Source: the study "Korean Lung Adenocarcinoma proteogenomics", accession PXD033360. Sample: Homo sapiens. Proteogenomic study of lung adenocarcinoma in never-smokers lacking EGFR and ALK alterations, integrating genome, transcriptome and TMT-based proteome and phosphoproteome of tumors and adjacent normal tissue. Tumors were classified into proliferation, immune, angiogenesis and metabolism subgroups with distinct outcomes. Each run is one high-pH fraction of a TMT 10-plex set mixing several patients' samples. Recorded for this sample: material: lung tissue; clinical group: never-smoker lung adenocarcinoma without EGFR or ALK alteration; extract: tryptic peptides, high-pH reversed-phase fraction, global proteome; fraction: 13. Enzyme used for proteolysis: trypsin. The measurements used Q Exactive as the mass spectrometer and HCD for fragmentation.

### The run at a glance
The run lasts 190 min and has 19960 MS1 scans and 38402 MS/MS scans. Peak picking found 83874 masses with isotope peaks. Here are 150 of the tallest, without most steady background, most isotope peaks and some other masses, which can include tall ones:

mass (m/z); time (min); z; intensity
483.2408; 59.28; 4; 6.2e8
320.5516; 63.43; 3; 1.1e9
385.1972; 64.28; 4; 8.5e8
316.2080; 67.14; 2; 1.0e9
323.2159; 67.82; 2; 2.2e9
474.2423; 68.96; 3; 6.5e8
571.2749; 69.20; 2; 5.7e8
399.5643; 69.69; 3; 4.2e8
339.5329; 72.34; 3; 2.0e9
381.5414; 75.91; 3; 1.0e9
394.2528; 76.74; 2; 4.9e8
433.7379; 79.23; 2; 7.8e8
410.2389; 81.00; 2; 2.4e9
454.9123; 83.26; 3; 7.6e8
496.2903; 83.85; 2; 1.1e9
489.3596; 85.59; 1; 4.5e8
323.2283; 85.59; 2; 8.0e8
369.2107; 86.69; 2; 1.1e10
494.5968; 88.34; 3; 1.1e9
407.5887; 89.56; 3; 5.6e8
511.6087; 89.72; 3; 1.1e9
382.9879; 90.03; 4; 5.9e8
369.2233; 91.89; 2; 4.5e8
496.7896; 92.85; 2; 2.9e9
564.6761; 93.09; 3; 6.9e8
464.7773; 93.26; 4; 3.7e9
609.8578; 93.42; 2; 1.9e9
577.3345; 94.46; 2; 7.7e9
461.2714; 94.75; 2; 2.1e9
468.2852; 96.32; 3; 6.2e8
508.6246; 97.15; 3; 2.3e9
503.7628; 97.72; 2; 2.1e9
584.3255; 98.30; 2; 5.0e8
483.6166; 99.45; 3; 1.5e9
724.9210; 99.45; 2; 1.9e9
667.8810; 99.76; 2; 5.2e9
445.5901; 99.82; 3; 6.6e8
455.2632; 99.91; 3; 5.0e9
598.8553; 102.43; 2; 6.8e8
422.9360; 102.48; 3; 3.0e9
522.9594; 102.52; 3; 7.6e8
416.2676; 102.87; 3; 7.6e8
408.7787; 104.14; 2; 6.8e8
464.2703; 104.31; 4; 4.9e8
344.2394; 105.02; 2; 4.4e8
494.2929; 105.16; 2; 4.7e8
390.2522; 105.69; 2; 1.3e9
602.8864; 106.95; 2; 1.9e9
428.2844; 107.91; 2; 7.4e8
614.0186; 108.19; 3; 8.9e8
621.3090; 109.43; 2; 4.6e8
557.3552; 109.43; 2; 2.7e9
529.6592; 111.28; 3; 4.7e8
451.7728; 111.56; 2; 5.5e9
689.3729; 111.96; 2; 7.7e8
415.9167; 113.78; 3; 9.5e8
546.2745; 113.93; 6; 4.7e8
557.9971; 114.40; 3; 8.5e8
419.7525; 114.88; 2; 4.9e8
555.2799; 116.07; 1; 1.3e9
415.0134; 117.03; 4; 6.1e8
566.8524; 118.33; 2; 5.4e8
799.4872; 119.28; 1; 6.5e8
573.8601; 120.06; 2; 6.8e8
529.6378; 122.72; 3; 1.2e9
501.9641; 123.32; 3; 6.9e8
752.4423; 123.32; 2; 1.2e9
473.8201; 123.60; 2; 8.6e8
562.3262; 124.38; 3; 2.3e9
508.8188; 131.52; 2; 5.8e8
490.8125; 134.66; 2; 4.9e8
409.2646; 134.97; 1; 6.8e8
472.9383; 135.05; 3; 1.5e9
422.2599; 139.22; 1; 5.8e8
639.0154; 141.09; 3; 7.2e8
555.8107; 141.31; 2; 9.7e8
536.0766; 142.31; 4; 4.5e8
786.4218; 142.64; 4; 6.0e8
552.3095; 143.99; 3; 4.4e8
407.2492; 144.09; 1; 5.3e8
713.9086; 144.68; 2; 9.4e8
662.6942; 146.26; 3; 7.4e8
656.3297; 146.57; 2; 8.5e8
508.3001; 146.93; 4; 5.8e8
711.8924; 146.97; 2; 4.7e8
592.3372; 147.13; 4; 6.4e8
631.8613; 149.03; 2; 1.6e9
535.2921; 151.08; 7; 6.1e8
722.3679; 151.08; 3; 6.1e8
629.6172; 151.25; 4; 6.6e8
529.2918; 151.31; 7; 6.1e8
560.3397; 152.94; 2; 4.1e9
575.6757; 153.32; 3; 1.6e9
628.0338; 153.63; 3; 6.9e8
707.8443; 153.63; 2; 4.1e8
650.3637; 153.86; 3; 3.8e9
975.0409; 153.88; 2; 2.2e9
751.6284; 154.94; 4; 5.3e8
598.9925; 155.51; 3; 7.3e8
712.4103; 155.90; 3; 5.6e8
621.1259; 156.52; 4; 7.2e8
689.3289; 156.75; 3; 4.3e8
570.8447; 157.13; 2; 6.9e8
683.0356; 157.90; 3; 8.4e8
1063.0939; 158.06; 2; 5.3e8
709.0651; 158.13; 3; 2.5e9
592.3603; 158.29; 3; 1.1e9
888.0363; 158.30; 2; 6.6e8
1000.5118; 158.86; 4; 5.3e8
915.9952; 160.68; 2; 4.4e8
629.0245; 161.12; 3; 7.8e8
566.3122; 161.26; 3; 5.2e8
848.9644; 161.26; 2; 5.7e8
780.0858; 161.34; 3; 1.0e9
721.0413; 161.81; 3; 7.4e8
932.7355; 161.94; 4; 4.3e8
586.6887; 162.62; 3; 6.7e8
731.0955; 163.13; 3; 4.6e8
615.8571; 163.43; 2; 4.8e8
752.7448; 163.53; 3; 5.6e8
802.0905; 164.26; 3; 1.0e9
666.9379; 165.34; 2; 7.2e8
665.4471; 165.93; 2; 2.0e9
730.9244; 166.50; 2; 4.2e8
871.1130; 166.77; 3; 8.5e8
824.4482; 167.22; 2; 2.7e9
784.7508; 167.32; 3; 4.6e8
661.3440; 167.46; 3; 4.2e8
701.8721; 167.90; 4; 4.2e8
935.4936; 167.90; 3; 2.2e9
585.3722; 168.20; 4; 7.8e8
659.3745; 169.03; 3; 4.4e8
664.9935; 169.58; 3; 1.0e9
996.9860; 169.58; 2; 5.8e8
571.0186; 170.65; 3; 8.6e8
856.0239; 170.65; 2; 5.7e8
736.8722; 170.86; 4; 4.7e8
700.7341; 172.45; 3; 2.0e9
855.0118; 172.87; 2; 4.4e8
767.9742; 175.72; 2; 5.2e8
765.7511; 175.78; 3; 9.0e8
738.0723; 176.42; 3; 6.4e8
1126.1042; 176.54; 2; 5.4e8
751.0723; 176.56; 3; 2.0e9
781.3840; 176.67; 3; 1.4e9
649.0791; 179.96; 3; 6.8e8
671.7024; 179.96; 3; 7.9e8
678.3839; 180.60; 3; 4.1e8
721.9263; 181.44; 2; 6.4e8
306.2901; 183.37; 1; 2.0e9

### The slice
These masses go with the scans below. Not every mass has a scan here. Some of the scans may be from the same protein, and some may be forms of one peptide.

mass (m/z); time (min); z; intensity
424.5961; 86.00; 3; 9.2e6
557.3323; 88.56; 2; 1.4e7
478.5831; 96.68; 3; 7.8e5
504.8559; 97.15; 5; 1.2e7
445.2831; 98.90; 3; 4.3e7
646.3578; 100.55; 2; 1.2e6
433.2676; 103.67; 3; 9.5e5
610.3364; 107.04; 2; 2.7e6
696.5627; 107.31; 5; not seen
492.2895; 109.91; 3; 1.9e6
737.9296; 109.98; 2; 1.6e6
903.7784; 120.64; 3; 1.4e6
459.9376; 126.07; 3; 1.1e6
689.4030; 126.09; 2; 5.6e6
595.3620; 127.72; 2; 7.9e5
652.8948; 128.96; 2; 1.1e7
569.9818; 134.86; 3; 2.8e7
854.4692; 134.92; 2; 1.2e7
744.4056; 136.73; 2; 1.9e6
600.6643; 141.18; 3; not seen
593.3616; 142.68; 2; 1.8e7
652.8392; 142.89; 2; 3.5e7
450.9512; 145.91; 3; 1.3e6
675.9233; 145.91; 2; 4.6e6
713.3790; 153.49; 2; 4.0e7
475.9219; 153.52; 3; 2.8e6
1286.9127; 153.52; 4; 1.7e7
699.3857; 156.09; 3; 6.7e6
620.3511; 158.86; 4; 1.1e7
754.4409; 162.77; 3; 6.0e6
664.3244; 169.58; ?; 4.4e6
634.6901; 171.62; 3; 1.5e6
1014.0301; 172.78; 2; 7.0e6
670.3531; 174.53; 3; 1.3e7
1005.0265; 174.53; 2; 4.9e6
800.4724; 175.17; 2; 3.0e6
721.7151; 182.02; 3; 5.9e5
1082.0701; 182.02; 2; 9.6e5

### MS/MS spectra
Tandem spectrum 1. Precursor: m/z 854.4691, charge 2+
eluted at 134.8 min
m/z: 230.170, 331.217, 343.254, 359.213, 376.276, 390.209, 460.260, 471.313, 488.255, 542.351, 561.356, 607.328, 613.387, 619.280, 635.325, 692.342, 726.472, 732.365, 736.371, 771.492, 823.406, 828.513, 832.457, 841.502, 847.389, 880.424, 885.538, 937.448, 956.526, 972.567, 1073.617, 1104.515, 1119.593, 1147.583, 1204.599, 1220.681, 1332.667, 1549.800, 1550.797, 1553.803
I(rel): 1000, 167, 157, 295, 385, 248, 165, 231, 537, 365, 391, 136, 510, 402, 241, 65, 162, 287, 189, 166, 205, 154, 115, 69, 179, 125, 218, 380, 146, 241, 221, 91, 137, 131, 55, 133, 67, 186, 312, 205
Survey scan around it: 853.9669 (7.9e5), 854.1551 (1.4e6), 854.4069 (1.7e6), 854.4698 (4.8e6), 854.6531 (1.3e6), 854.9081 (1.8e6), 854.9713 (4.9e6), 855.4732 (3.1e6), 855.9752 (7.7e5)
First choice: [+229.1629]-EEFTSGGPLGQK[+229.1629] (prob. 99%)
Source protein: Platelet-activating factor acetylhydrolase IB subunit beta (PAFAH1B1, P43034)
Peak assignments:
ion	m/z
whole tag	230.170
b2	488.255
y3	561.356
y1	376.276
b7	937.448
b1	359.213
b3	635.325
y8	972.567
y9	1073.617
y7	885.538
b5	823.406
b4	736.371
a1	331.217
y5	771.492
a2	460.260
y6	828.513
a9	1119.593
a3	607.328
y10	1220.681
b9	1147.583
b6	880.424
b11	1332.667
b10	1204.599

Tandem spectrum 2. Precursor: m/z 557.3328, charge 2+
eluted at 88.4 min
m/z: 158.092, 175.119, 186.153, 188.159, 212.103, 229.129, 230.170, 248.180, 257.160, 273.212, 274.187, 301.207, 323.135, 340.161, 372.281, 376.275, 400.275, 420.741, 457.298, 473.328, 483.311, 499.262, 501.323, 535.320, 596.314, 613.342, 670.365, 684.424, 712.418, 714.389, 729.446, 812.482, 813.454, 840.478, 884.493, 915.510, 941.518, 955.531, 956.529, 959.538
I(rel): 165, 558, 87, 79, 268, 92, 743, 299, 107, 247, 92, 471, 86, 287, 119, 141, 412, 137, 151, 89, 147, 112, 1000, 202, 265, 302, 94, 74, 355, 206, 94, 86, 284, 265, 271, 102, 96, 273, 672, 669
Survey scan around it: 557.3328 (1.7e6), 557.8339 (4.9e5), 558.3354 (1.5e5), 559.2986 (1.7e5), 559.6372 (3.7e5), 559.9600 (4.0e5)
First choice: [+229.1629]-AVTPNQVR (prob. 99%)
Source protein: [F-actin]-monooxygenase MICAL1 (MICAL1, Q8TDZ2)
Peak assignments:
ion	m/z
b3	501.323
whole tag	230.170
y1	175.119
b1	301.207
b2	400.275
b5	712.418
y5	613.342
internal PNQ	340.161
y7	813.454
internal PN	212.103
y5-NH3	596.314
b6	840.478
a1	273.212
y6	714.389
y1-NH3	158.092
b3-H2O	483.311
a2	372.281
y4-NH3	499.262
y2-NH3	257.160
y2	274.187
a3	473.328
a6	812.482
a5	684.424

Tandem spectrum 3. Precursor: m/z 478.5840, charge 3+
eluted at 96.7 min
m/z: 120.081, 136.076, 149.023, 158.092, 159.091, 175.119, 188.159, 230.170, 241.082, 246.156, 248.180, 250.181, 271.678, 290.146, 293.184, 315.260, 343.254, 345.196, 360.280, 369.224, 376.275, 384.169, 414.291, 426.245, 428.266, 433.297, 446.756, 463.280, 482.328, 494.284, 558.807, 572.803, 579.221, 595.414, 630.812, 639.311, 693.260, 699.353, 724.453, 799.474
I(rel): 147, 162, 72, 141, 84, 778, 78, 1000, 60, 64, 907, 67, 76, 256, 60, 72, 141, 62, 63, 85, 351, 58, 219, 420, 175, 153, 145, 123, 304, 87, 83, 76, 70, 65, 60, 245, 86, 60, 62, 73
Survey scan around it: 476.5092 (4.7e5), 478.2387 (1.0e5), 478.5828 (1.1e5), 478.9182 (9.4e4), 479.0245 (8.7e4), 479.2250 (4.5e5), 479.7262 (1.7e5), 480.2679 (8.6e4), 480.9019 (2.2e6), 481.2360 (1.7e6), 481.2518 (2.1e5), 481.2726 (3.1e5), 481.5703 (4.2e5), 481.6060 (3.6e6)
First choice: [+229.1629]-LRLENC[+57.0215]EDR (prob. 99%)
Source protein: Dystonin (DST, Q03001)
Peak assignments:
ion	m/z
whole tag	230.170
y1	175.119
b2-NH3	482.328
y2	290.146
b5^2+	428.266
b1	343.254
y1-NH3	158.092
y5	693.260
b7^2+	572.803
a1	315.260
y4	579.221
b2^2+	250.181
b3-NH3	595.414
b4-NH3	724.453

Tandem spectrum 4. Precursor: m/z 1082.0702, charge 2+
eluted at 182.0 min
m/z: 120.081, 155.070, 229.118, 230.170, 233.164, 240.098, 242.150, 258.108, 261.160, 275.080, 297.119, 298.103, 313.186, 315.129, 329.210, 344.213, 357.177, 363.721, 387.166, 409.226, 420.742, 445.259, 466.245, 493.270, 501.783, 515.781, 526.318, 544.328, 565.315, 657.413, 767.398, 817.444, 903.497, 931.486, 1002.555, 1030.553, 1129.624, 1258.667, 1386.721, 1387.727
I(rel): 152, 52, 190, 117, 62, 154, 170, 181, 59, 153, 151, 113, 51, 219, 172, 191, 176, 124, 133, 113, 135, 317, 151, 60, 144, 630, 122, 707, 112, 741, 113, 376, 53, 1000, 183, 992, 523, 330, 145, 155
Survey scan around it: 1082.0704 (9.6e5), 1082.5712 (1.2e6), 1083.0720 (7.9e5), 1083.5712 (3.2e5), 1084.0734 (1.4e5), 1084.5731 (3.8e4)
First choice: [+229.1629]-NTVLC[+57.0215]NVVEQFLQADLA (prob. 99%)
Source protein: E3 ubiquitin/ISG15 ligase TRIM25 (TRIM25, Q14258)
Peak assignments:
ion	m/z
b6	931.486
b7	1030.553
b4	657.413
b3	544.328
b8	1129.624
b5	817.444
b9	1258.667
b2	445.259
internal QAD	315.129
b1	344.213
internal VE	229.118
a7	1002.555
internal EQ	258.108
internal VEQ	357.177
internal LQ	242.150
b10 isotope	1387.727
internal EQ-H2O	240.098
internal C[+57.0215]N	275.080
imm F	120.081
b10	1386.721
b3-H2O	526.318
whole tag	230.170
internal FL-CO	233.164
internal FL	261.160
a6	903.497
internal NVV	313.186

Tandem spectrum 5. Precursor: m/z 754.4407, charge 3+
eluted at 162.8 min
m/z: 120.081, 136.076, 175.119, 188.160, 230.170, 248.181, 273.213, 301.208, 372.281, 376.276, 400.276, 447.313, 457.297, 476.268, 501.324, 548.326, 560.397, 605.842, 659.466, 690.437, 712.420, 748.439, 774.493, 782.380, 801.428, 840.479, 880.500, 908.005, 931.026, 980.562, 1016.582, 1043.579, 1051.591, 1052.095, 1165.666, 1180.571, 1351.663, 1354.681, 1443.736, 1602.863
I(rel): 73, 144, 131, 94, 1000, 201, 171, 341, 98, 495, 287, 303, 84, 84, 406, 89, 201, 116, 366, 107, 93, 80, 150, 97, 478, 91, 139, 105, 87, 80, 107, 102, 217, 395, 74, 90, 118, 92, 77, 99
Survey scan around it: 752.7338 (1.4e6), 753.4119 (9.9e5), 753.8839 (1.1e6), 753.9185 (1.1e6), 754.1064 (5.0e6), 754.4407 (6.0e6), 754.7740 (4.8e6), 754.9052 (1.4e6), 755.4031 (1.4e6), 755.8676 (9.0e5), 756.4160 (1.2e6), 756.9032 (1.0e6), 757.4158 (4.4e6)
First choice: [+229.1629]-AVTPNQVRDLYDVLAK[+229.1629] with an M+1 precursor (prob. 99%)
Source protein: [F-actin]-monooxygenase MICAL1 (MICAL1, Q8TDZ2)
Peak assignments:
ion	m/z
whole tag	230.170
y1	376.276
b12^2+	801.428
b3	501.324
y4	659.466
b1	301.208
y2	447.313
b2	400.276
y3	560.397
a1	273.213
y5	774.493
imm Y	136.076
y13^2+	880.500
b9^2+	605.842
a2	372.281
b5	712.420
b6	840.479
b8^2+	548.326
y14^2+	931.026
parent-NH3^3+	748.439
y15^2+	980.562
y8	1165.666

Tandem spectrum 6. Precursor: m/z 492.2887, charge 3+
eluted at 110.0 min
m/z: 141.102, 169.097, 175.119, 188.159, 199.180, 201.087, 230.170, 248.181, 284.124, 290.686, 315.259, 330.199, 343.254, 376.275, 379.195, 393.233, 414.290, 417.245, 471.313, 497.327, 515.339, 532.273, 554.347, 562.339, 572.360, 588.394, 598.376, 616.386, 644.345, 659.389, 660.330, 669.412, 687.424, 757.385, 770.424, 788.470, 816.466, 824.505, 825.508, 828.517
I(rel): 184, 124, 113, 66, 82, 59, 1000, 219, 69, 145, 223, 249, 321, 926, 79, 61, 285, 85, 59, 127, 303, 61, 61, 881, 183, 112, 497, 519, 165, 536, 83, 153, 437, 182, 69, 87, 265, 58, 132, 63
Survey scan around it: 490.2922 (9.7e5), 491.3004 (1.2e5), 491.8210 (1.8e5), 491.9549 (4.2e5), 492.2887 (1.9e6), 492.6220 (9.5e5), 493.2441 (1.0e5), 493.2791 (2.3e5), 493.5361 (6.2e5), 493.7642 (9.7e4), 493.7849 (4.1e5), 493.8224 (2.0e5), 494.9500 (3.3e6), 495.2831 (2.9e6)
First choice: [+229.1629]-IATTAEPADK[+229.1629] (prob. 99%)
Source protein: Dystonin (DST, Q03001)
Peak assignments:
ion	m/z
whole tag	230.170
y1	376.275
y3	562.339
y4	659.389
b4	616.386
b4-H2O	598.376
b5	687.424
b1	343.254
b3	515.339
b2	414.290
b6	816.466
y4^2+	330.199
a1	315.259
internal PA-CO	141.102
b5-H2O	669.412
b3-H2O	497.327
internal PA	169.097
a4	588.394
a6	788.470
y5-H2O	770.424
internal PAD	284.124
internal AE	201.087

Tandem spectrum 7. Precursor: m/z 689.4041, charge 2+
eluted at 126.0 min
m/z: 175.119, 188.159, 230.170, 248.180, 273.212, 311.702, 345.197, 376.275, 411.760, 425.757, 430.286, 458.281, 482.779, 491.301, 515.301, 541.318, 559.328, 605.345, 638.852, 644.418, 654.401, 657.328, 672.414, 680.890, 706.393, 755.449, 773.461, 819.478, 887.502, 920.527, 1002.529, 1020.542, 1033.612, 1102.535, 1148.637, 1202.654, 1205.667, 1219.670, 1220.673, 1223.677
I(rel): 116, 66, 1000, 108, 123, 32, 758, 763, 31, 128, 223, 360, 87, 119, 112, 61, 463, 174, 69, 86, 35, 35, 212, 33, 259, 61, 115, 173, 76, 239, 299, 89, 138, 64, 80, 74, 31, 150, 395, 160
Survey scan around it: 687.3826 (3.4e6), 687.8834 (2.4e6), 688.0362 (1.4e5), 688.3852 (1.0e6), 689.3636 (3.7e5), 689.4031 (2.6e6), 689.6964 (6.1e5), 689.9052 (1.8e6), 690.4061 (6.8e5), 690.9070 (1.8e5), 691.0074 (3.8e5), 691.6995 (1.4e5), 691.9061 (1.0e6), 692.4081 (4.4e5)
First choice: [+229.1629]-DITLTNDK[+229.1629] (prob. 99%)
Source protein: Kinesin-1 heavy chain (KIF5B, P33176)
Peak assignments:
ion	m/z
whole tag	230.170
y1	376.275
b1	345.197
b3	559.328
b2	458.281
b7	1002.529
y4	706.393
y6	920.527
a2	430.286
b4	672.414
y3	605.345
y5	819.478
y7	1033.612
y2	491.301
b5	773.461
a4	644.418
b6	887.502
b5-H2O	755.449
b3-H2O	541.318
b4-H2O	654.401
parent-NH3^2+	680.890

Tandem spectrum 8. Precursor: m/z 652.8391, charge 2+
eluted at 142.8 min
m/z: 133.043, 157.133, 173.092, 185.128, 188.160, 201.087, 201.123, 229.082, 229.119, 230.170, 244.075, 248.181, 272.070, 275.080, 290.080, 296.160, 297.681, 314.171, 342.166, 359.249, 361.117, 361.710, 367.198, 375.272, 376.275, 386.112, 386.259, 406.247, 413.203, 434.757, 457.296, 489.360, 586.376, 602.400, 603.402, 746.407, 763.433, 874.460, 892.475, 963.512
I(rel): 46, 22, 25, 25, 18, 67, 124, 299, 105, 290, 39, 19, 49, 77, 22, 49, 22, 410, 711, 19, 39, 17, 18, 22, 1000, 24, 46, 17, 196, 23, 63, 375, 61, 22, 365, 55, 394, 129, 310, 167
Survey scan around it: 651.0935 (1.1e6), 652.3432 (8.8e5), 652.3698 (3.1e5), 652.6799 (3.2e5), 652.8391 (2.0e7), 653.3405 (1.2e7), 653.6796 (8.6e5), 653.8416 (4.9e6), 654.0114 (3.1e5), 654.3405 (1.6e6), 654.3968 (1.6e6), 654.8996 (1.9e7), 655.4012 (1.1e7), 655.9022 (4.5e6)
First choice: [+42.0106]-ADLAEC[+57.0215]NIK[+229.1629] (prob. 99%)
Source protein: Kinesin-1 heavy chain (KIF5B, P33176)
Peak assignments:
ion	m/z
y1	376.275
b3	342.166
a3	314.171
y4	763.433
y2	489.360
y3	603.402
y5	892.475
b2	229.082
whole tag	230.170
b4	413.203
y6	963.512
y5-H2O	874.460
internal DL-CO	201.123
internal DL	229.119
internal C[+57.0215]N	275.080
a2	201.087
y3-NH3	586.376
y4-NH3	746.407
internal EC[+57.0215]-H2O	272.070
imm C(cam)	133.043
internal AEC[+57.0215]	361.117
internal LA	185.128
internal LA-CO	157.133
internal EC[+57.0215]	290.080
y1-NH3	359.249

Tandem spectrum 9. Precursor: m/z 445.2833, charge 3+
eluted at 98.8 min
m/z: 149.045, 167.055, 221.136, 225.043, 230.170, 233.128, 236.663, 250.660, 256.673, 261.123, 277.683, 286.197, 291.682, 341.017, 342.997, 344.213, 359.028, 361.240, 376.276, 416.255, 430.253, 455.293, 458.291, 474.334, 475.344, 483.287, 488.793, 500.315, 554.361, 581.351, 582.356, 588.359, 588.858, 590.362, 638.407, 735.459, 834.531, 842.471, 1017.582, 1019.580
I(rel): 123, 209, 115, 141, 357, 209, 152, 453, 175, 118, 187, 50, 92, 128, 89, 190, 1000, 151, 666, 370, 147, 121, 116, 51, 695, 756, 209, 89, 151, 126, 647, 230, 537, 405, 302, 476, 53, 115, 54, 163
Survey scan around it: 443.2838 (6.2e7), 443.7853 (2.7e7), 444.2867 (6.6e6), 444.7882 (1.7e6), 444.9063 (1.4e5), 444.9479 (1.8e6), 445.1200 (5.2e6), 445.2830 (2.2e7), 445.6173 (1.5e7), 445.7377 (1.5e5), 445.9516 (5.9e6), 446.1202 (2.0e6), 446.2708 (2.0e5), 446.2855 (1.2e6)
First choice: [+229.1629]-NRVPYVK[+229.1629] (prob. 99%)
Source protein: Kinesin-1 heavy chain (KIF5B, P33176) (or a close relative)
Peak assignments:
ion	m/z
b2-NH3	483.287
y2	475.344
y1	376.276
b3-NH3	582.356
y4	735.459
b2^2+	250.660
whole tag	230.170
y3	638.407
internal PY-CO	233.128
b1	344.213
b5^2+	430.253
internal PY	261.123
b5-NH3	842.471
b3-NH3^2+	291.682
b2	500.315
y5	834.531

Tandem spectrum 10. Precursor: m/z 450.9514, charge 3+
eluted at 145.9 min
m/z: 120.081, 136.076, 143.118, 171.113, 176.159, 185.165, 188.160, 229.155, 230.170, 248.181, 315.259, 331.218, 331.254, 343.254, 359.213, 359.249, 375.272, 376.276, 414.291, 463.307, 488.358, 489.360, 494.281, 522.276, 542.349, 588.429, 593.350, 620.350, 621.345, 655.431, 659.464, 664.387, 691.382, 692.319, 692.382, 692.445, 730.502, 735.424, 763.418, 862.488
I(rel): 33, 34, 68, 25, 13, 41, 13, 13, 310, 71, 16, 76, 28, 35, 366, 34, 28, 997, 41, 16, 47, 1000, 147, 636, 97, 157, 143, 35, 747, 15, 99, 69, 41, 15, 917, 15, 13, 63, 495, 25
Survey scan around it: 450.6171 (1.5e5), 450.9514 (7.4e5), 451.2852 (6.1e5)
First choice: [+229.1629]-EYVAAVLK[+229.1629] (prob. 99%)
Source protein: Vacuolar protein sorting-associated protein 11 homolog (VPS11, Q9H270)
Peak assignments:
ion	m/z
y2	489.360
y1	376.276
b4	692.382
b3	621.345
b2	522.276
b5	763.418
b1	359.213
whole tag	230.170
y3	588.429
a2	494.281
a3	593.350
y4	659.464
a1	331.218
a4	664.387
internal VA-CO	143.118
a5	735.424
y1-NH3	359.249
imm Y	136.076
b6	862.488
internal VA	171.113
y5	730.502

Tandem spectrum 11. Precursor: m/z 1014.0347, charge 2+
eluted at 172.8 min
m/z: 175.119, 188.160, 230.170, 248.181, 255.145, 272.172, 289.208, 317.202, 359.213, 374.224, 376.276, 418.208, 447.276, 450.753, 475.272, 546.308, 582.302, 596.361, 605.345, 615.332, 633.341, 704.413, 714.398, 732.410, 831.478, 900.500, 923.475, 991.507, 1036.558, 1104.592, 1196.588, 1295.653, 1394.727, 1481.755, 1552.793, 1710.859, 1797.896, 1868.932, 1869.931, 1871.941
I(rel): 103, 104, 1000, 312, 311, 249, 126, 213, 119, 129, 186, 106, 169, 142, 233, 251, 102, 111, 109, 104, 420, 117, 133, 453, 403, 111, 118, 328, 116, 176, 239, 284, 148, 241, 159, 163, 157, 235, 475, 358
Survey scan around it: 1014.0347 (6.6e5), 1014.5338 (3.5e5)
First choice: [+229.1629]-SGTASVVC[+57.0215]LLNNFYPR (prob. 99%)
Source protein: Immunoglobulin kappa light chain (P0DOX7) (or a close relative)
Peak assignments:
ion	m/z
whole tag	230.170
b6	732.410
b5	633.341
b7	831.478
b8	991.507
y2-NH3	255.145
y10	1295.653
b4	546.308
y2	272.172
y12	1481.755
y9	1196.588
b3	475.272
b1	317.202
b9	1104.592
a3	447.276
y15	1710.859
y13	1552.793
y11	1394.727
b6-H2O	714.398
b2	374.224
a1	289.208
y7	923.475
a6	704.413
y8	1036.558
a5	605.345
y3-NH3	418.208
b5-H2O	615.332
y1	175.119
y4	582.302

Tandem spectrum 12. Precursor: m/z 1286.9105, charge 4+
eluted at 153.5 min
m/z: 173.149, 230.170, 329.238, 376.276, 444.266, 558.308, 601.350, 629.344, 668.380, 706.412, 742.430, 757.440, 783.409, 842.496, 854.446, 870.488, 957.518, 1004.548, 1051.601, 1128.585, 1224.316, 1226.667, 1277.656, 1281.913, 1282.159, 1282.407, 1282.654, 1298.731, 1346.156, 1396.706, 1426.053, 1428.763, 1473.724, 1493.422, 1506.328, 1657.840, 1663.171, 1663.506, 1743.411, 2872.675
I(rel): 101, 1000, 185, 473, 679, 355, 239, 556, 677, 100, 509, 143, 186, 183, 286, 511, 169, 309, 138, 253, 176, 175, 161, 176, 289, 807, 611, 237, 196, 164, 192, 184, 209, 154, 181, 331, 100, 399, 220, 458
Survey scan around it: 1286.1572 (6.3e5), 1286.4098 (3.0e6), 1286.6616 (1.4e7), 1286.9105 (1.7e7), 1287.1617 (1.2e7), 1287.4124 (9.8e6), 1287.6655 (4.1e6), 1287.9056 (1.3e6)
First choice: [+229.1629]-VDNALQSGNSQESVTEQDSK[+229.1629]DSTYSLSSTLTLSK[+229.1629]ADYEK[+229.1629] with an M+2 precursor (prob. 85%)
Source protein: Immunoglobulin kappa light chain (P0DOX7) (or a close relative)
Peak assignments:
ion	m/z
whole tag	230.170
parent-NH3^4+ isotope	1282.407
b2	444.266
y3	668.380
parent-NH3^4+ 2nd isotope	1282.654
b4	629.344
b6	870.488
b5	742.430
y1	376.276
b3	558.308
y21^3+	1004.548
parent-NH3^4+	1282.159
y5	854.446
b9	1128.585
a4	601.350
y7	1298.731
b21^2+	1346.156
y4	783.409
b1	329.238
a6	842.496
y21^2+	1506.328
y27^3+	1224.316
parent-H2O^4+	1281.913
y18^2+	1226.667
b7	957.518
y8^2+	706.412

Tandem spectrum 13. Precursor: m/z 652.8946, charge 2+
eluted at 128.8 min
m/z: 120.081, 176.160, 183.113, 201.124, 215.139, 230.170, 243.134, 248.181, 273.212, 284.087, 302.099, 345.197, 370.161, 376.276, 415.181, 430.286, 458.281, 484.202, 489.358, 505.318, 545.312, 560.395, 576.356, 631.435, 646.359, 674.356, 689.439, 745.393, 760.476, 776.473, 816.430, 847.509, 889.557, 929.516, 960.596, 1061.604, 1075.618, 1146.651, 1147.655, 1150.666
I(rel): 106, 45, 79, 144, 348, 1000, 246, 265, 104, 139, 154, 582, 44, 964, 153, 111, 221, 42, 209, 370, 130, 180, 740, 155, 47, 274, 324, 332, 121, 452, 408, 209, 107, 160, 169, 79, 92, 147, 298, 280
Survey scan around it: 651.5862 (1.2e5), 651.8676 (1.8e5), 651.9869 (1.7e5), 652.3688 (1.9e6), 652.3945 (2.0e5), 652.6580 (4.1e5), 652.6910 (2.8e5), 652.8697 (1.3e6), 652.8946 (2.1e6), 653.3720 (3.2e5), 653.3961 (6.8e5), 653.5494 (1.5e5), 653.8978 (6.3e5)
First choice: [+229.1629]-DISEAALK[+229.1629] (prob. 99%)
Source protein: Small ribosomal subunit protein mS39 (PTCD3, Q96EY7)
Peak assignments:
ion	m/z
whole tag	230.170
y1	376.276
b1	345.197
b6	816.430
b5	745.393
b4	674.356
b2	458.281
y6	847.509
y2	489.358
y3	560.395
y7	960.596
b7	929.516
y4	631.435
internal IS	201.124
b3	545.312
y5	760.476
a2	430.286
internal IS-H2O	183.113
a4	646.359

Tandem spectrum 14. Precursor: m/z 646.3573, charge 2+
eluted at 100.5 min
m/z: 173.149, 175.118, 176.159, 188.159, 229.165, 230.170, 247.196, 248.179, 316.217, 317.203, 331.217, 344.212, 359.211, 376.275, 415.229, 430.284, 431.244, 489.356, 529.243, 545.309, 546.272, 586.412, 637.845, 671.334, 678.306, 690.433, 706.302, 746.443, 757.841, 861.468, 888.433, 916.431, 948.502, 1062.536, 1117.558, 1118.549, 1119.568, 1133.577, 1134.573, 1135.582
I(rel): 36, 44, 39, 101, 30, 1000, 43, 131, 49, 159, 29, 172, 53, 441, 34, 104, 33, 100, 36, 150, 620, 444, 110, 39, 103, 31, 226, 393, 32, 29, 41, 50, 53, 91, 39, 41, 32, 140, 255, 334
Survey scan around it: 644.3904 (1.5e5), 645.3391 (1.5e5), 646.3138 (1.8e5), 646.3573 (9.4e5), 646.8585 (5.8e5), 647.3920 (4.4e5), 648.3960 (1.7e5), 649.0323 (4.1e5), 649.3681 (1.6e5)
First choice: [+229.1629]-NSDC[+57.0215]PLK[+229.1629] (prob. 99%)
Source protein: Dystonin (DST, Q03001)
Peak assignments:
ion	m/z
whole tag	230.170
b3	546.272
y3	586.412
y1	376.275
y4	746.443
b4	706.302
b1	344.212
parent-NH3^2+	637.845
a4	678.306
y2	489.356
y6	948.502
b6	916.431
a1	316.217
b3-NH3	529.243
b2	431.244
y5	861.468

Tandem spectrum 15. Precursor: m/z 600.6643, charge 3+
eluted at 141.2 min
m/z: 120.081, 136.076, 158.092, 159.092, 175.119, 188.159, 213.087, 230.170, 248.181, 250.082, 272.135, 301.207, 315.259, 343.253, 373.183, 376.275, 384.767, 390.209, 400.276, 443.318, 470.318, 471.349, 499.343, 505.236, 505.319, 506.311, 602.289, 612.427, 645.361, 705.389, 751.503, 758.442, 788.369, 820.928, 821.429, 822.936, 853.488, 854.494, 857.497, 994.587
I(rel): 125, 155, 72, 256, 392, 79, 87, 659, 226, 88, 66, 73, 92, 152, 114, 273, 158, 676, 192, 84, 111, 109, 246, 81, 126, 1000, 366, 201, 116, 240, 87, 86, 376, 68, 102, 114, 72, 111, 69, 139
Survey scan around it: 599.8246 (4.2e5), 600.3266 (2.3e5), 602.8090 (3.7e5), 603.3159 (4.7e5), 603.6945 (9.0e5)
First choice: [+229.1629]-LGVLRQDWPDTNR with an M+1 precursor (prob. 99%)
Source protein: [F-actin]-monooxygenase MICAL1 (MICAL1, Q8TDZ2)
Peak assignments:
ion	m/z
b7^2+	506.311
y3	390.209
whole tag	230.170
y1	175.119
y6	788.369
y5	602.289
imm W	159.092
b3	499.343
b10^2+	705.389
b4	612.427
b2	400.276
b5^2+	384.767
b1	343.253
b7-NH3	994.587
y3-NH3	373.183
a3	471.349
a1	315.259
internal PD	213.087
b5-NH3	751.503
y4	505.236
y1-NH3	158.092
y2-NH3	272.135

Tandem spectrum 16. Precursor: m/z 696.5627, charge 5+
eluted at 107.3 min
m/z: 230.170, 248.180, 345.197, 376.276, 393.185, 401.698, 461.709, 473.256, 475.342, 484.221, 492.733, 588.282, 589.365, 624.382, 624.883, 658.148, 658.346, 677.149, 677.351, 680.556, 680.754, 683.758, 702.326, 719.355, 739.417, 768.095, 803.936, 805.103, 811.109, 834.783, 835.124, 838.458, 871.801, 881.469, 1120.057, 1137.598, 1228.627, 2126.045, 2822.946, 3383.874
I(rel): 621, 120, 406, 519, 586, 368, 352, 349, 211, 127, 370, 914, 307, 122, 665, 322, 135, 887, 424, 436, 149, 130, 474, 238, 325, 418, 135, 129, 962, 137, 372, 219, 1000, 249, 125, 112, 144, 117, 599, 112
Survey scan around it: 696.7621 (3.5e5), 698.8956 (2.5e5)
First choice: [+229.1629]-DQDNM[+15.9949]QAELNRLQAENDASK[+229.1629]EEVK[+229.1629] (prob. 99%)
Source protein: Kinesin-1 heavy chain (KIF5B, P33176)
Peak assignments:
ion	m/z
y17^3+	811.109
b3	588.282
y7^2+	624.883
whole tag	230.170
y1	376.276
b4	702.326
y16^3+	768.095
b1	345.197
y18^3+ isotope	835.124
b2	473.256
y9^2+	739.417
y6^2+	589.365
y2	475.342
y18^3+	834.783
y10^2+	803.936
parent-CH4SO^5+	683.758

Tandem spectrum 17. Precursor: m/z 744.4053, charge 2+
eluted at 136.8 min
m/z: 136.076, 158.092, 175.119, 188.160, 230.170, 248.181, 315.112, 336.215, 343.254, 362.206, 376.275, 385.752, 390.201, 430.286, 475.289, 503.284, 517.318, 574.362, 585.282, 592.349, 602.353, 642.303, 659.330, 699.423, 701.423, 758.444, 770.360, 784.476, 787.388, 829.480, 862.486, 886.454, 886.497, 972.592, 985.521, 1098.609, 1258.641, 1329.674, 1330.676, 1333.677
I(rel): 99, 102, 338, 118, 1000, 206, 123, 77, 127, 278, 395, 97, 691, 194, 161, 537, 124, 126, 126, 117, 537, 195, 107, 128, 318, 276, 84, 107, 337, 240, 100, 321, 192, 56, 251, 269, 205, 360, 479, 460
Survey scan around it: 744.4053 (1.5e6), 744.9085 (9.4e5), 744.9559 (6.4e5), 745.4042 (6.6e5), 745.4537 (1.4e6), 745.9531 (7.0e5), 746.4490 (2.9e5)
First choice: [+229.1629]-C[+57.0215]LVVGAGPC[+57.0215]GLR (prob. 99%)
Source protein: [F-actin]-monooxygenase MICAL1 (MICAL1, Q8TDZ2)
Peak assignments:
ion	m/z
whole tag	230.170
b1	390.201
b2	503.284
b3	602.353
y1	175.119
y8	787.388
y9	886.454
b4	701.423
a1	362.206
b5	758.444
y11	1098.609
y10	985.521
b6	829.480
y6-NH3	642.303
b7	886.497
a2	475.289
y5-NH3	585.282
a3	574.362
internal GPC[+57.0215]	315.112
y6	659.330
y1-NH3	158.092
y8-NH3	770.360
Likely interfering peptide: [+229.1629]-LSSPAVITDK[+229.1629] [z=2] - y1 376.275, b2 430.286, b3 517.318, y3 592.349, b6 784.476, y7 972.592

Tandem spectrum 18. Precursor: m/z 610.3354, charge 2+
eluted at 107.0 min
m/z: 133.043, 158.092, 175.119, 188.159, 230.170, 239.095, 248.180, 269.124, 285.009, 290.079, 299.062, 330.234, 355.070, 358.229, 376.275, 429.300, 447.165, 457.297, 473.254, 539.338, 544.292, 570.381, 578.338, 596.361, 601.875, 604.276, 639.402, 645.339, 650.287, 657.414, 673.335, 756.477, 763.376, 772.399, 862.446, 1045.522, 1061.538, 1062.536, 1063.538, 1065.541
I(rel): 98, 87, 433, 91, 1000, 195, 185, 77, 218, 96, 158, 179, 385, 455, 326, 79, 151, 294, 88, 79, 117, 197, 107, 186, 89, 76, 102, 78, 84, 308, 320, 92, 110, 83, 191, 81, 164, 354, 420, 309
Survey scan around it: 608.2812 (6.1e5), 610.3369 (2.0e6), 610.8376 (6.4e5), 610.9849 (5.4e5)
First choice: [+229.1629]-QVISVC[+57.0215]ER (prob. 99%)
Source protein: Vacuolar protein sorting-associated protein 11 homolog (VPS11, Q9H270)
Peak assignments:
ion	m/z
whole tag	230.170
b1	358.229
y1	175.119
b4	657.414
b2	457.297
b3	570.381
y7	862.446
a1	330.234
y3-NH3	447.165
y6	763.376
b4-H2O	639.402
imm C(cam)	133.043
b5	756.477
y1-NH3	158.092
y5	650.287
a2	429.300

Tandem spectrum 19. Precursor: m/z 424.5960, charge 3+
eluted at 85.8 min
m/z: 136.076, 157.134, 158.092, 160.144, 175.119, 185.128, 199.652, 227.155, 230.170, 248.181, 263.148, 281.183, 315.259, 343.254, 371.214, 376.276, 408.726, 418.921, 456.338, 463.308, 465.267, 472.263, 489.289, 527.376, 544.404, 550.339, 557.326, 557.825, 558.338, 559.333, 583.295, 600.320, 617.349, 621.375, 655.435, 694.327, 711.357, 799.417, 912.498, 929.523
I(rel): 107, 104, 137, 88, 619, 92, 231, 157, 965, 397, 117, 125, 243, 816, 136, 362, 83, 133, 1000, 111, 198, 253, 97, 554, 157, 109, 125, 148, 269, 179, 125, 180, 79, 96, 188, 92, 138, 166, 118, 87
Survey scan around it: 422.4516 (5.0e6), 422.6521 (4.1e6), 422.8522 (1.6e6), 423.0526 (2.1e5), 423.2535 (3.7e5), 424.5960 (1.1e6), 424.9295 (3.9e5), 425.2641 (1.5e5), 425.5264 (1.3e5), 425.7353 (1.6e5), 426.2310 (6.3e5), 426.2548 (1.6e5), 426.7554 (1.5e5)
First choice: [+229.1629]-ILAQQTGRR (prob. 99%)
Source protein: sn-1-specific diacylglycerol lipase ABHD11 (ABHD11, Q8NFV4)
Peak assignments:
ion	m/z
b2	456.338
whole tag	230.170
b1	343.254
y1	175.119
b3	527.376
y4-NH3	472.263
a1	315.259
y8^2+	465.267
b4	655.435
y5-NH3	600.320
y7-NH3	799.417
y1-NH3	158.092
y3-NH3	371.214
parent-NH3^3+	418.921
y8-NH3	912.498
internal LA-CO	157.134
y4	489.289
internal LA	185.128
y8	929.523
y7^2+	408.726
y5	617.349

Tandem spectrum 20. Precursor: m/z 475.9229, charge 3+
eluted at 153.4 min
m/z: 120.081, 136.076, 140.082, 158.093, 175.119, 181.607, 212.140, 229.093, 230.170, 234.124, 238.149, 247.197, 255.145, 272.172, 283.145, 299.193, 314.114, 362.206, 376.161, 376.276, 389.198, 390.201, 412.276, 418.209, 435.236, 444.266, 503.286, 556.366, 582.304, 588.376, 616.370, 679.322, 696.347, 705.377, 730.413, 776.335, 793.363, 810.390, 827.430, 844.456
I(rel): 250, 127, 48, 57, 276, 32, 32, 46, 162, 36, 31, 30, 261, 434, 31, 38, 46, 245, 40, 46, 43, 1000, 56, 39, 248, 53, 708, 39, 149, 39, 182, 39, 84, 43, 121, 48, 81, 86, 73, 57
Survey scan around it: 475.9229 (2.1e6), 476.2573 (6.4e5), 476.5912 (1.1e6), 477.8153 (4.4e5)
Against scan 11, this peptide measures about 601.31 Da lighter. The peaks in common include scan 11's y1, y2 and y4. Moved by the same mass: that scan's b8 to 390.201 (b1 here), b9 to 503.286 (b2 here).
First choice: [+229.1629]-C[+57.0215]LLNNFYPR (prob. 99%)
Source protein: Immunoglobulin kappa light chain (P0DOX7) (or a close relative)
Peak assignments:
ion	m/z
b1	390.201
b2	503.286
y2	272.172
y1	175.119
y2-NH3	255.145
imm F	120.081
y3	435.236
a1	362.206
b3	616.370
whole tag	230.170
y4	582.304
imm Y	136.076
b4	730.413
y6	810.390
y5	696.347
y6-NH3	793.363
b5-NH3	827.430
y1-NH3	158.093
b5	844.456
internal NN	229.093
internal NNF	376.161
y5-NH3	679.322
y3-NH3	418.209
a3	588.376
y4-NH3^2+	283.145

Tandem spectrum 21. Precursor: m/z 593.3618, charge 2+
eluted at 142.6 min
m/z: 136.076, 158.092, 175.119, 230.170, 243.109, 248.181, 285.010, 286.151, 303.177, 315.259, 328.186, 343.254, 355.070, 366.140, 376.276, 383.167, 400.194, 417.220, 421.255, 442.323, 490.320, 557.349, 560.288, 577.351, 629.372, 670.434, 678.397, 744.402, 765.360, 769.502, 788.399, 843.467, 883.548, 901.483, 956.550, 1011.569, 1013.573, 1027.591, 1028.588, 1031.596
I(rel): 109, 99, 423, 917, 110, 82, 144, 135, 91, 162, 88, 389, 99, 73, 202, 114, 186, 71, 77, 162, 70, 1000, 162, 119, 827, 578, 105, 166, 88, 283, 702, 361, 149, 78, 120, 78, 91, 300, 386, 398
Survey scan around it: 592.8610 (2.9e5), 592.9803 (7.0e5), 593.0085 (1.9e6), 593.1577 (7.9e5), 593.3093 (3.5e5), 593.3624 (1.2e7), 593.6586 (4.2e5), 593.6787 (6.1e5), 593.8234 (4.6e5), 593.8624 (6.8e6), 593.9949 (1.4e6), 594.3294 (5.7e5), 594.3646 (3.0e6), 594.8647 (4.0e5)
First choice: [+229.1629]-LVDLVNQR (prob. 99%)
Source protein: [F-actin]-monooxygenase MICAL1 (MICAL1, Q8TDZ2)
Peak assignments:
ion	m/z
b3	557.349
whole tag	230.170
y5	629.372
b4	670.434
y1	175.119
b1	343.254
y7	843.467
b5	769.502
y3-NH3	400.194
y6	744.402
b2	442.323
a1	315.259
b6	883.548
y2-NH3	286.151
internal NQ	243.109
y1-NH3	158.092
y2	303.177
internal VDL	328.186
y3	417.220
Likely interfering peptide: [+229.1629]-SGGELDIVVTSNK[+229.1629] [z=3] - y1 376.276, y2 490.320, b4 560.288, y3 577.351, y4 678.397, b6 788.399, b7 901.483

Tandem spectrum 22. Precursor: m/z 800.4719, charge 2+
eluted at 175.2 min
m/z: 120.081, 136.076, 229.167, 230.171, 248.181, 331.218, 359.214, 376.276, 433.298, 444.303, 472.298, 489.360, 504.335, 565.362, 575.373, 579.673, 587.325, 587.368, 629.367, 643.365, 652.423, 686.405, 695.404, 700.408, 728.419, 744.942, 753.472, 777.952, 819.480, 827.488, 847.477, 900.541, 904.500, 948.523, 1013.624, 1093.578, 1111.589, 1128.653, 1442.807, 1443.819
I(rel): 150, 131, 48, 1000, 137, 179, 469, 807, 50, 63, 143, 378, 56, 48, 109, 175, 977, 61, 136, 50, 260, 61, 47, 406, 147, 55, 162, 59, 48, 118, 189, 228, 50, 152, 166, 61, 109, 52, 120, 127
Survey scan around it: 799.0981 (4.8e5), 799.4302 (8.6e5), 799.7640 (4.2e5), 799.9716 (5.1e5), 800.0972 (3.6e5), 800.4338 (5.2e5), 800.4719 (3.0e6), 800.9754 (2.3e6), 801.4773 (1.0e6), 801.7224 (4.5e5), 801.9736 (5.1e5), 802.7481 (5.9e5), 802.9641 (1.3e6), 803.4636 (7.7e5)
First choice: [+229.1629]-ELDLFTYLK[+229.1629] (prob. 99%)
Source protein: Dystonin (DST, Q03001)
Peak assignments:
ion	m/z
whole tag	230.171
b3	587.325
y1	376.276
b1	359.214
b4	700.408
y2	489.360
y3	652.423
y5	900.541
b5	847.477
a1	331.218
y6	1013.624
y4	753.472
b6	948.523
imm F	120.081
b2	472.298
imm Y	136.076
b7	1111.589
a2	444.303
b7-H2O	1093.578
y7	1128.653
a5	819.480

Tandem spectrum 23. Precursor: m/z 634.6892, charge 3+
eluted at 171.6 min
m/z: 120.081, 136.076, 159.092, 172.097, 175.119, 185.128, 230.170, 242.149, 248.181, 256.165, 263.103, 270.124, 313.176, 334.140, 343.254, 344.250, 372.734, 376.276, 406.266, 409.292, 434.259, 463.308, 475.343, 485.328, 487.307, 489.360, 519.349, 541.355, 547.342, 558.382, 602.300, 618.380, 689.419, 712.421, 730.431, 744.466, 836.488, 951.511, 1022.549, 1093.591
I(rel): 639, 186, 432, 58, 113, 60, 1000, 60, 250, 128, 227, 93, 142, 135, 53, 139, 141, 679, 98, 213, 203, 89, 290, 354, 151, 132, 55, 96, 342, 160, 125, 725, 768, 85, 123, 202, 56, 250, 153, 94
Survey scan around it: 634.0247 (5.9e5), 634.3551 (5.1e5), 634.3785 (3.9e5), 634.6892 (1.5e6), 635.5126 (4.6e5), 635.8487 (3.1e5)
First choice: [+229.1629]-GFLAAFDAAWM[+15.9949]VK[+229.1629] with an M+1 precursor (prob. 85%)
Source protein: [F-actin]-monooxygenase MICAL1 (MICAL1, Q8TDZ2)
Peak assignments:
ion	m/z
whole tag	230.170
b5	689.419
b4	618.380
y1	376.276
imm F	120.081
imm W	159.092
b3	547.342
y2	475.343
b7	951.511
internal FD	263.103
b2	434.259
y3-CH4SO	558.382
b8	1022.549
internal AFD	334.140
internal LAA	256.165
a2	406.266
b9	1093.591
internal LA	185.128
b6	836.488
a3	519.349

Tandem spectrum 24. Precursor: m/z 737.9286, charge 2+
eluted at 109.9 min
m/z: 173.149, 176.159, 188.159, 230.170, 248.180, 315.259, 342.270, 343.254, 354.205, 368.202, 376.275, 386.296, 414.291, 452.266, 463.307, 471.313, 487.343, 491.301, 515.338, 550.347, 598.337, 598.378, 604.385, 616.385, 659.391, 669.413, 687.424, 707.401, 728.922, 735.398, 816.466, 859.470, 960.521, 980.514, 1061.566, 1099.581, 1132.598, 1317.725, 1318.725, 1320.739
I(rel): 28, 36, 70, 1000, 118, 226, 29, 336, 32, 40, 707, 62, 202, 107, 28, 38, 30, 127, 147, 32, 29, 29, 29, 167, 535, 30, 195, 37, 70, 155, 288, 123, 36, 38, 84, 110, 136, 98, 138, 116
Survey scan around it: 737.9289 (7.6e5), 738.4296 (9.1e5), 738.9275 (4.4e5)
Same neutral mass as scan 6, in a different charge state and at about the same time. Recurring here: that scan's b1, b2, b3, b4, b5, b6, y1 and y4.
First choice: [+229.1629]-IATTAEPADK[+229.1629] (prob. 99%)
Source protein: Dystonin (DST, Q03001)
Peak assignments:
ion	m/z
whole tag	230.170
y1	376.275
y4	659.391
b1	343.254
b6	816.466
a1	315.259
b2	414.291
b5	687.424
b4	616.385
b3	515.338
y9	1132.598
y2	491.301
y6	859.470
b9	1099.581
y8	1061.566
parent-H2O^2+	728.922
a2	386.296
y7	960.521
a3	487.343
b5-H2O	669.413
b4-H2O	598.378

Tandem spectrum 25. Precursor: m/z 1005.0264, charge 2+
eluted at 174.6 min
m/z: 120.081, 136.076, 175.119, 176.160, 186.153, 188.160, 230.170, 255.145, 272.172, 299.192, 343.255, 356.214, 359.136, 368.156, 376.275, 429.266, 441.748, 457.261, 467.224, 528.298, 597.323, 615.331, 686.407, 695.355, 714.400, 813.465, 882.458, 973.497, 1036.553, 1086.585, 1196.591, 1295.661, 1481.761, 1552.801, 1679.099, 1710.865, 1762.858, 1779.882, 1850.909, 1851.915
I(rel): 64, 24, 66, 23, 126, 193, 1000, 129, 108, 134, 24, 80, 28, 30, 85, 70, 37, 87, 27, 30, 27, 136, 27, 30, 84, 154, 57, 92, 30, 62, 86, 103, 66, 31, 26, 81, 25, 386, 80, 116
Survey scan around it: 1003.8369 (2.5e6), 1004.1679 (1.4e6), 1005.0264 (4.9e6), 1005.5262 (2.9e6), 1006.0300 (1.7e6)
Compared with scan 11, this peptide measures about 18.02 Da lighter. Shared peaks include scan 11's y1, y2, y8, y9, y10, y12, y13 and y15. Shifted by that mass: scan 11's b1 to 299.192, b2 to 356.214, b3 to 457.261, b4 to 528.298, b5 to 615.331.
First choice: [+229.1629]-S[-18.0106]GTASVVC[+57.0215]LLNNFYPR (prob. 90%)
Source protein: Immunoglobulin kappa light chain (P0DOX7) (or a close relative)
Peak assignments:
ion	m/z
whole tag	230.170
b7	813.465
b5	615.331
b1	299.192
y2-NH3	255.145
y2	272.172
y10	1295.661
b8	973.497
b3	457.261
y9	1196.591
b6	714.400
y15	1710.865
b2	356.214
a3	429.266
y1	175.119
y12	1481.761
imm F	120.081
b9	1086.585
y13	1552.801
y8	1036.553
b4	528.298
a6	686.407
b5-H2O	597.323
imm Y	136.076

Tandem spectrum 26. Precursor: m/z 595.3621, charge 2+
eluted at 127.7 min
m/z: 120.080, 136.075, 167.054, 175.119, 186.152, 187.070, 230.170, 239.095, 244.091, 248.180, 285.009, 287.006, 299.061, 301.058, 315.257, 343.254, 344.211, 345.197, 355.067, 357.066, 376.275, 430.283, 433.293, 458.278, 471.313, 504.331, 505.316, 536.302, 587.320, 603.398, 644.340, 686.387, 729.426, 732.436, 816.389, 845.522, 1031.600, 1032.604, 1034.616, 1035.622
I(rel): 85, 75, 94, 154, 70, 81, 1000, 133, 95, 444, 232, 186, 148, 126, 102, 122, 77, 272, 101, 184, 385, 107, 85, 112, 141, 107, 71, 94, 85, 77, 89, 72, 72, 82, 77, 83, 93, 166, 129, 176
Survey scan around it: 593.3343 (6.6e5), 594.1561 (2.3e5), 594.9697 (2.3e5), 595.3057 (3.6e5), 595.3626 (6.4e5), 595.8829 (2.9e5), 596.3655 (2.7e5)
First choice: [+229.1629]-DLEGIGK[+229.1629] (prob. 99%)
Source protein: Dystonin (DST, Q03001)
Peak assignments:
ion	m/z
whole tag	230.170
y1	376.275
b1	345.197
b2	458.278
a2	430.283
b4	644.340
b3	587.320
y2	433.293
y6	845.522
y5	732.436
y4	603.398

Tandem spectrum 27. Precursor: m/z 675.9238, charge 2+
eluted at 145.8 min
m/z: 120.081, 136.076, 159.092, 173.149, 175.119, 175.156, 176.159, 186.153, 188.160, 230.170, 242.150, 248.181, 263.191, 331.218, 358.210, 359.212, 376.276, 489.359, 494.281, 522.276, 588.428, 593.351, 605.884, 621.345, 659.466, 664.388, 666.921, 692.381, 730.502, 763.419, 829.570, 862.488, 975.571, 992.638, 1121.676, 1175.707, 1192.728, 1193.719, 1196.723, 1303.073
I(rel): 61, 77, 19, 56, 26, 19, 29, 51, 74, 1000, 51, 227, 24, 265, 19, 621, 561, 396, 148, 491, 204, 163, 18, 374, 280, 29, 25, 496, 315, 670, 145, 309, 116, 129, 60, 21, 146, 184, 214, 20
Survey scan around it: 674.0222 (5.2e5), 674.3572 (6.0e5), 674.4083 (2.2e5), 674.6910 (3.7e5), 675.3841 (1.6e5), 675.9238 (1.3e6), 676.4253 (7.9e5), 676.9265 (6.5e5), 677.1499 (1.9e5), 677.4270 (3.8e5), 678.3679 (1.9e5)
Same neutral mass as scan 10, in a different charge state and at about the same time. Shared peaks include scan 10's b4, b5, b6, y1, y2, y3, y4 and y5.
First choice: [+229.1629]-EYVAAVLK[+229.1629] (prob. 99%)
Source protein: Vacuolar protein sorting-associated protein 11 homolog (VPS11, Q9H270)
Peak assignments:
ion	m/z
whole tag	230.170
b5	763.419
b1	359.212
y1	376.276
b4	692.381
b2	522.276
y2	489.359
b3	621.345
y5	730.502
b6	862.488
y4	659.466
a1	331.218
y3	588.428
a3	593.351
a2	494.281
y6	829.570
y7	992.638
b7	975.571
imm Y	136.076
internal VAA	242.150
a4	664.388
parent-H2O^2+	666.921

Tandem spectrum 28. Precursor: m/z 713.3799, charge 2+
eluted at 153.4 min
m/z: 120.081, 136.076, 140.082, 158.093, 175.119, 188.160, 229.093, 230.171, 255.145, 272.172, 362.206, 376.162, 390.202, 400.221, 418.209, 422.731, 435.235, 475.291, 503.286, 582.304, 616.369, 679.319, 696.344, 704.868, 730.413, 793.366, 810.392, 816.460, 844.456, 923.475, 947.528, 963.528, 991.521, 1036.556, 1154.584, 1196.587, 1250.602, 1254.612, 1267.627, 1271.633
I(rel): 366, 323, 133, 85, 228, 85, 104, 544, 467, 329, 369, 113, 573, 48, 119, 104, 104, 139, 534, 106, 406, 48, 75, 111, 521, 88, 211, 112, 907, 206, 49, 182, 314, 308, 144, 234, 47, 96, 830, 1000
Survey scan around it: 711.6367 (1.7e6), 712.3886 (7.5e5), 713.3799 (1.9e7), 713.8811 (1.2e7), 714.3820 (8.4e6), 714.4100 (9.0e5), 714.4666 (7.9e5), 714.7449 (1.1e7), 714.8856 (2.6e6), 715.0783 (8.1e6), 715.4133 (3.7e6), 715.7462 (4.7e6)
The same neutral mass as scan 20, in a different charge state and at about the same time. The peaks in common include that scan's b4, b5, y1, y2, y3, y4, y5 and y6.
First choice: [+229.1629]-C[+57.0215]LLNNFYPR (prob. 99%)
Source protein: Immunoglobulin kappa light chain (P0DOX7) (or a close relative)
Peak assignments:
ion	m/z
b5	844.456
b1	390.202
whole tag	230.171
b2	503.286
b4	730.413
y2-NH3	255.145
b3	616.369
a1	362.206
imm F	120.081
y2	272.172
imm Y	136.076
b6	991.521
y8	1036.556
y1	175.119
y6	810.392
y7	923.475
a6	963.528
b7	1154.584
a2	475.291
y3-NH3	418.209
internal NNF	376.162
a5	816.460
parent-NH3^2+	704.868
y4	582.304
y3	435.235
internal NN	229.093
y6-NH3	793.366
y1-NH3	158.093
y5	696.344
y5-NH3	679.319

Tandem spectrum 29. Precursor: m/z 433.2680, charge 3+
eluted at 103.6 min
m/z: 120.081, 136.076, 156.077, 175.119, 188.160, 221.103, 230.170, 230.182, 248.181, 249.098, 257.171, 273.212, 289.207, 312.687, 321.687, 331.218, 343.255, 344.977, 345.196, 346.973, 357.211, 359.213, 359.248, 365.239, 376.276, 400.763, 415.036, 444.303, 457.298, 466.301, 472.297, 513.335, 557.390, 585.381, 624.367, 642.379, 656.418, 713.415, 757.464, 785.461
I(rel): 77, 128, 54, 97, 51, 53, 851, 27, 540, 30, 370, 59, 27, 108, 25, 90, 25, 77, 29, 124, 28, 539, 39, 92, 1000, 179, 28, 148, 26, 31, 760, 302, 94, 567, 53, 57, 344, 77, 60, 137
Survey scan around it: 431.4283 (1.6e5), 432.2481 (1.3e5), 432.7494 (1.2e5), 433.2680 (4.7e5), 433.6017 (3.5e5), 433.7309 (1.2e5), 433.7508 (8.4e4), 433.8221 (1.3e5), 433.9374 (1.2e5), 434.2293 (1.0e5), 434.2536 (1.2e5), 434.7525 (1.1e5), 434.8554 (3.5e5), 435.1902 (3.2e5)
First choice: [+229.1629]-ELIAEHK[+229.1629] (prob. 99%)
Source protein: Dystonin (DST, Q03001)
Peak assignments:
ion	m/z
y1	376.276
whole tag	230.170
b2	472.297
b3	585.381
b1	359.213
y2^2+	257.171
b4	656.418
y2	513.335
a2	444.303
b5	785.461
y3-H2O^2+	312.687
a3	557.390
a1	331.218
y4	713.415
a5	757.464
y3	642.379
y3-H2O	624.367
y1-NH3	359.248
y4^2+	357.211

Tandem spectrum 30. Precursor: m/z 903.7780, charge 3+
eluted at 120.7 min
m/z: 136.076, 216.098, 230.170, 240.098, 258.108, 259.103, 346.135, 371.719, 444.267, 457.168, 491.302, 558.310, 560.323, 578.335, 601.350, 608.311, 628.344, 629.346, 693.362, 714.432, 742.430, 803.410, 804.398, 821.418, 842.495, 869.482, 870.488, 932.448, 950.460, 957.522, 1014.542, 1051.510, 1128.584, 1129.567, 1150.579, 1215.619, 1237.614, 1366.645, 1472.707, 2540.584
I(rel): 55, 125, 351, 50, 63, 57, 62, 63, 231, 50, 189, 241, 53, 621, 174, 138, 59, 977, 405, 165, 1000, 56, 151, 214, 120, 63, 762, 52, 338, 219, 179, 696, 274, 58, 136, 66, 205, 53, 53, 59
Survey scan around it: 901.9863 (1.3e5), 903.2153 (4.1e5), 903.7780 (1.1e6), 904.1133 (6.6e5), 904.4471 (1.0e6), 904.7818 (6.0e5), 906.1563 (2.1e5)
First choice: [+229.1629]-VDNALQSGNSQESVTEQDSK[+229.1629]D (prob. 99%)
Source protein: Immunoglobulin kappa light chain (P0DOX7) (or a close relative)
Peak assignments:
ion	m/z
b5	742.430
b4	629.346
b6	870.488
y7	1051.510
y3	578.335
y4	693.362
whole tag	230.170
y6	950.460
b9	1128.584
b3	558.310
b2	444.267
b7	957.522
y5	821.418
y9	1237.614
y2	491.302
b8	1014.542
a4	601.350
a5	714.432
y5-NH3	804.398
y8	1150.579
internal QS	216.098
a6	842.495
b10	1215.619
internal QE	258.108
internal SGNS	346.135
internal SGN	259.103
y5-H2O	803.410
b12	1472.707
y3-H2O	560.323
y10	1366.645
y6-H2O	932.448
internal QE-H2O	240.098

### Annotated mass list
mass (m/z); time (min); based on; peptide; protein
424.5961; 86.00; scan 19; [+229.1629]-ILAQQTGRR; ABHD11
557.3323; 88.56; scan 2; [+229.1629]-AVTPNQVR; MICAL1
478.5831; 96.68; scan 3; [+229.1629]-LRLENC[+57.0215]EDR; DST
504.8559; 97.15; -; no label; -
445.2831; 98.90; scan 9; [+229.1629]-NRVPYVK[+229.1629]; KIF5B (or a close relative)
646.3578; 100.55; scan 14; [+229.1629]-NSDC[+57.0215]PLK[+229.1629]; DST
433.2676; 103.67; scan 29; [+229.1629]-ELIAEHK[+229.1629]; DST
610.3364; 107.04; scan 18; [+229.1629]-QVISVC[+57.0215]ER; VPS11
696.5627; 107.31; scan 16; [+229.1629]-DQDNM[+15.9949]QAELNRLQAENDASK[+229.1629]EEVK[+229.1629]; KIF5B
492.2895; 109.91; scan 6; [+229.1629]-IATTAEPADK[+229.1629]; DST
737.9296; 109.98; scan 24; [+229.1629]-IATTAEPADK[+229.1629]; DST
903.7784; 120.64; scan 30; [+229.1629]-VDNALQSGNSQESVTEQDSK[+229.1629]D; Immunoglobulin kappa light chain (P0DOX7) (or a close relative)
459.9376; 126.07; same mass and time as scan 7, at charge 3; [+229.1629]-DITLTNDK[+229.1629]; KIF5B
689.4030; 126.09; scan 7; [+229.1629]-DITLTNDK[+229.1629]; KIF5B
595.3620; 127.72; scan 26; [+229.1629]-DLEGIGK[+229.1629]; DST
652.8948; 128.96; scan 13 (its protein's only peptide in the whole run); [+229.1629]-DISEAALK[+229.1629]; PTCD3 (rests on one peptide)
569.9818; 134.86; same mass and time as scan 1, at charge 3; [+229.1629]-EEFTSGGPLGQK[+229.1629]; PAFAH1B1
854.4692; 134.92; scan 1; [+229.1629]-EEFTSGGPLGQK[+229.1629]; PAFAH1B1
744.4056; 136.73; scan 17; [+229.1629]-C[+57.0215]LVVGAGPC[+57.0215]GLR; MICAL1
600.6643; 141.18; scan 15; [+229.1629]-LGVLRQDWPDTNR with an M+1 precursor; MICAL1
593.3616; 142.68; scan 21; [+229.1629]-LVDLVNQR; MICAL1
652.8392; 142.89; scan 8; [+42.0106]-ADLAEC[+57.0215]NIK[+229.1629]; KIF5B
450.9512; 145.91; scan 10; [+229.1629]-EYVAAVLK[+229.1629]; VPS11
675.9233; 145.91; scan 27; [+229.1629]-EYVAAVLK[+229.1629]; VPS11
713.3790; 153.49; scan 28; [+229.1629]-C[+57.0215]LLNNFYPR; Immunoglobulin kappa light chain (P0DOX7) (or a close relative)
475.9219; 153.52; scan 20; [+229.1629]-C[+57.0215]LLNNFYPR; Immunoglobulin kappa light chain (P0DOX7) (or a close relative)
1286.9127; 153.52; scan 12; [+229.1629]-VDNALQSGNSQESVTEQDSK[+229.1629]DSTYSLSSTLTLSK[+229.1629]ADYEK[+229.1629] with an M+2 precursor; Immunoglobulin kappa light chain (P0DOX7) (or a close relative)
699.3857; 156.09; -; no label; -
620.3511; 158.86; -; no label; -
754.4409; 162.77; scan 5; [+229.1629]-AVTPNQVRDLYDVLAK[+229.1629] with an M+1 precursor; MICAL1
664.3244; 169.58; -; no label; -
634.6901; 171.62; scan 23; [+229.1629]-GFLAAFDAAWM[+15.9949]VK[+229.1629] with an M+1 precursor; MICAL1
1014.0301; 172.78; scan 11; [+229.1629]-SGTASVVC[+57.0215]LLNNFYPR; Immunoglobulin kappa light chain (P0DOX7) (or a close relative)
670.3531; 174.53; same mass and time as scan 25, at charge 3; [+229.1629]-S[-18.0106]GTASVVC[+57.0215]LLNNFYPR; Immunoglobulin kappa light chain (P0DOX7) (or a close relative)
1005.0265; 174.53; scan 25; [+229.1629]-S[-18.0106]GTASVVC[+57.0215]LLNNFYPR; Immunoglobulin kappa light chain (P0DOX7) (or a close relative)
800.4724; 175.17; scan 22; [+229.1629]-ELDLFTYLK[+229.1629]; DST
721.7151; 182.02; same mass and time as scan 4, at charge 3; [+229.1629]-NTVLC[+57.0215]NVVEQFLQADLA; TRIM25
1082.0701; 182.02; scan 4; [+229.1629]-NTVLC[+57.0215]NVVEQFLQADLA; TRIM25

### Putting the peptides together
- Scans 2, 5, 15, 17, 21 and 23: 6 peptides of [F-actin]-monooxygenase MICAL1 (MICAL1, Q8TDZ2). These scans cover residues 87-98, 306-318, 409-421, 473-488 and 1037-1044 of its 1067 residues.
- Scans 3, 6, 14, 22, 24, 26 and 29: 6 peptides of Dystonin (DST, Q03001). These scans cover residues 881-887, 1077-1085, 1284-1290, 2966-2974, 5459-5468 and 5985-5991 of its 7570 residues.
- Scans 7, 8, 9 and 16: 4 peptides of Kinesin-1 heavy chain (KIF5B, P33176). These scans cover residues 2-10, 160-166, 395-402 and 466-489 of its 963 residues. 1 of the peptides could also come from a close relative.
- Scans 10, 18 and 27: 2 peptides of Vacuolar protein sorting-associated protein 11 homolog (VPS11, Q9H270). These scans cover residues 704-711 and 736-743 of its 941 residues.
- Scans 11, 12, 20, 25, 28 and 30: 4 peptides of Immunoglobulin kappa light chain (P0DOX7). These scans cover residues 127-142 and 150-188 of its 214 residues. Each could also come from a close relative.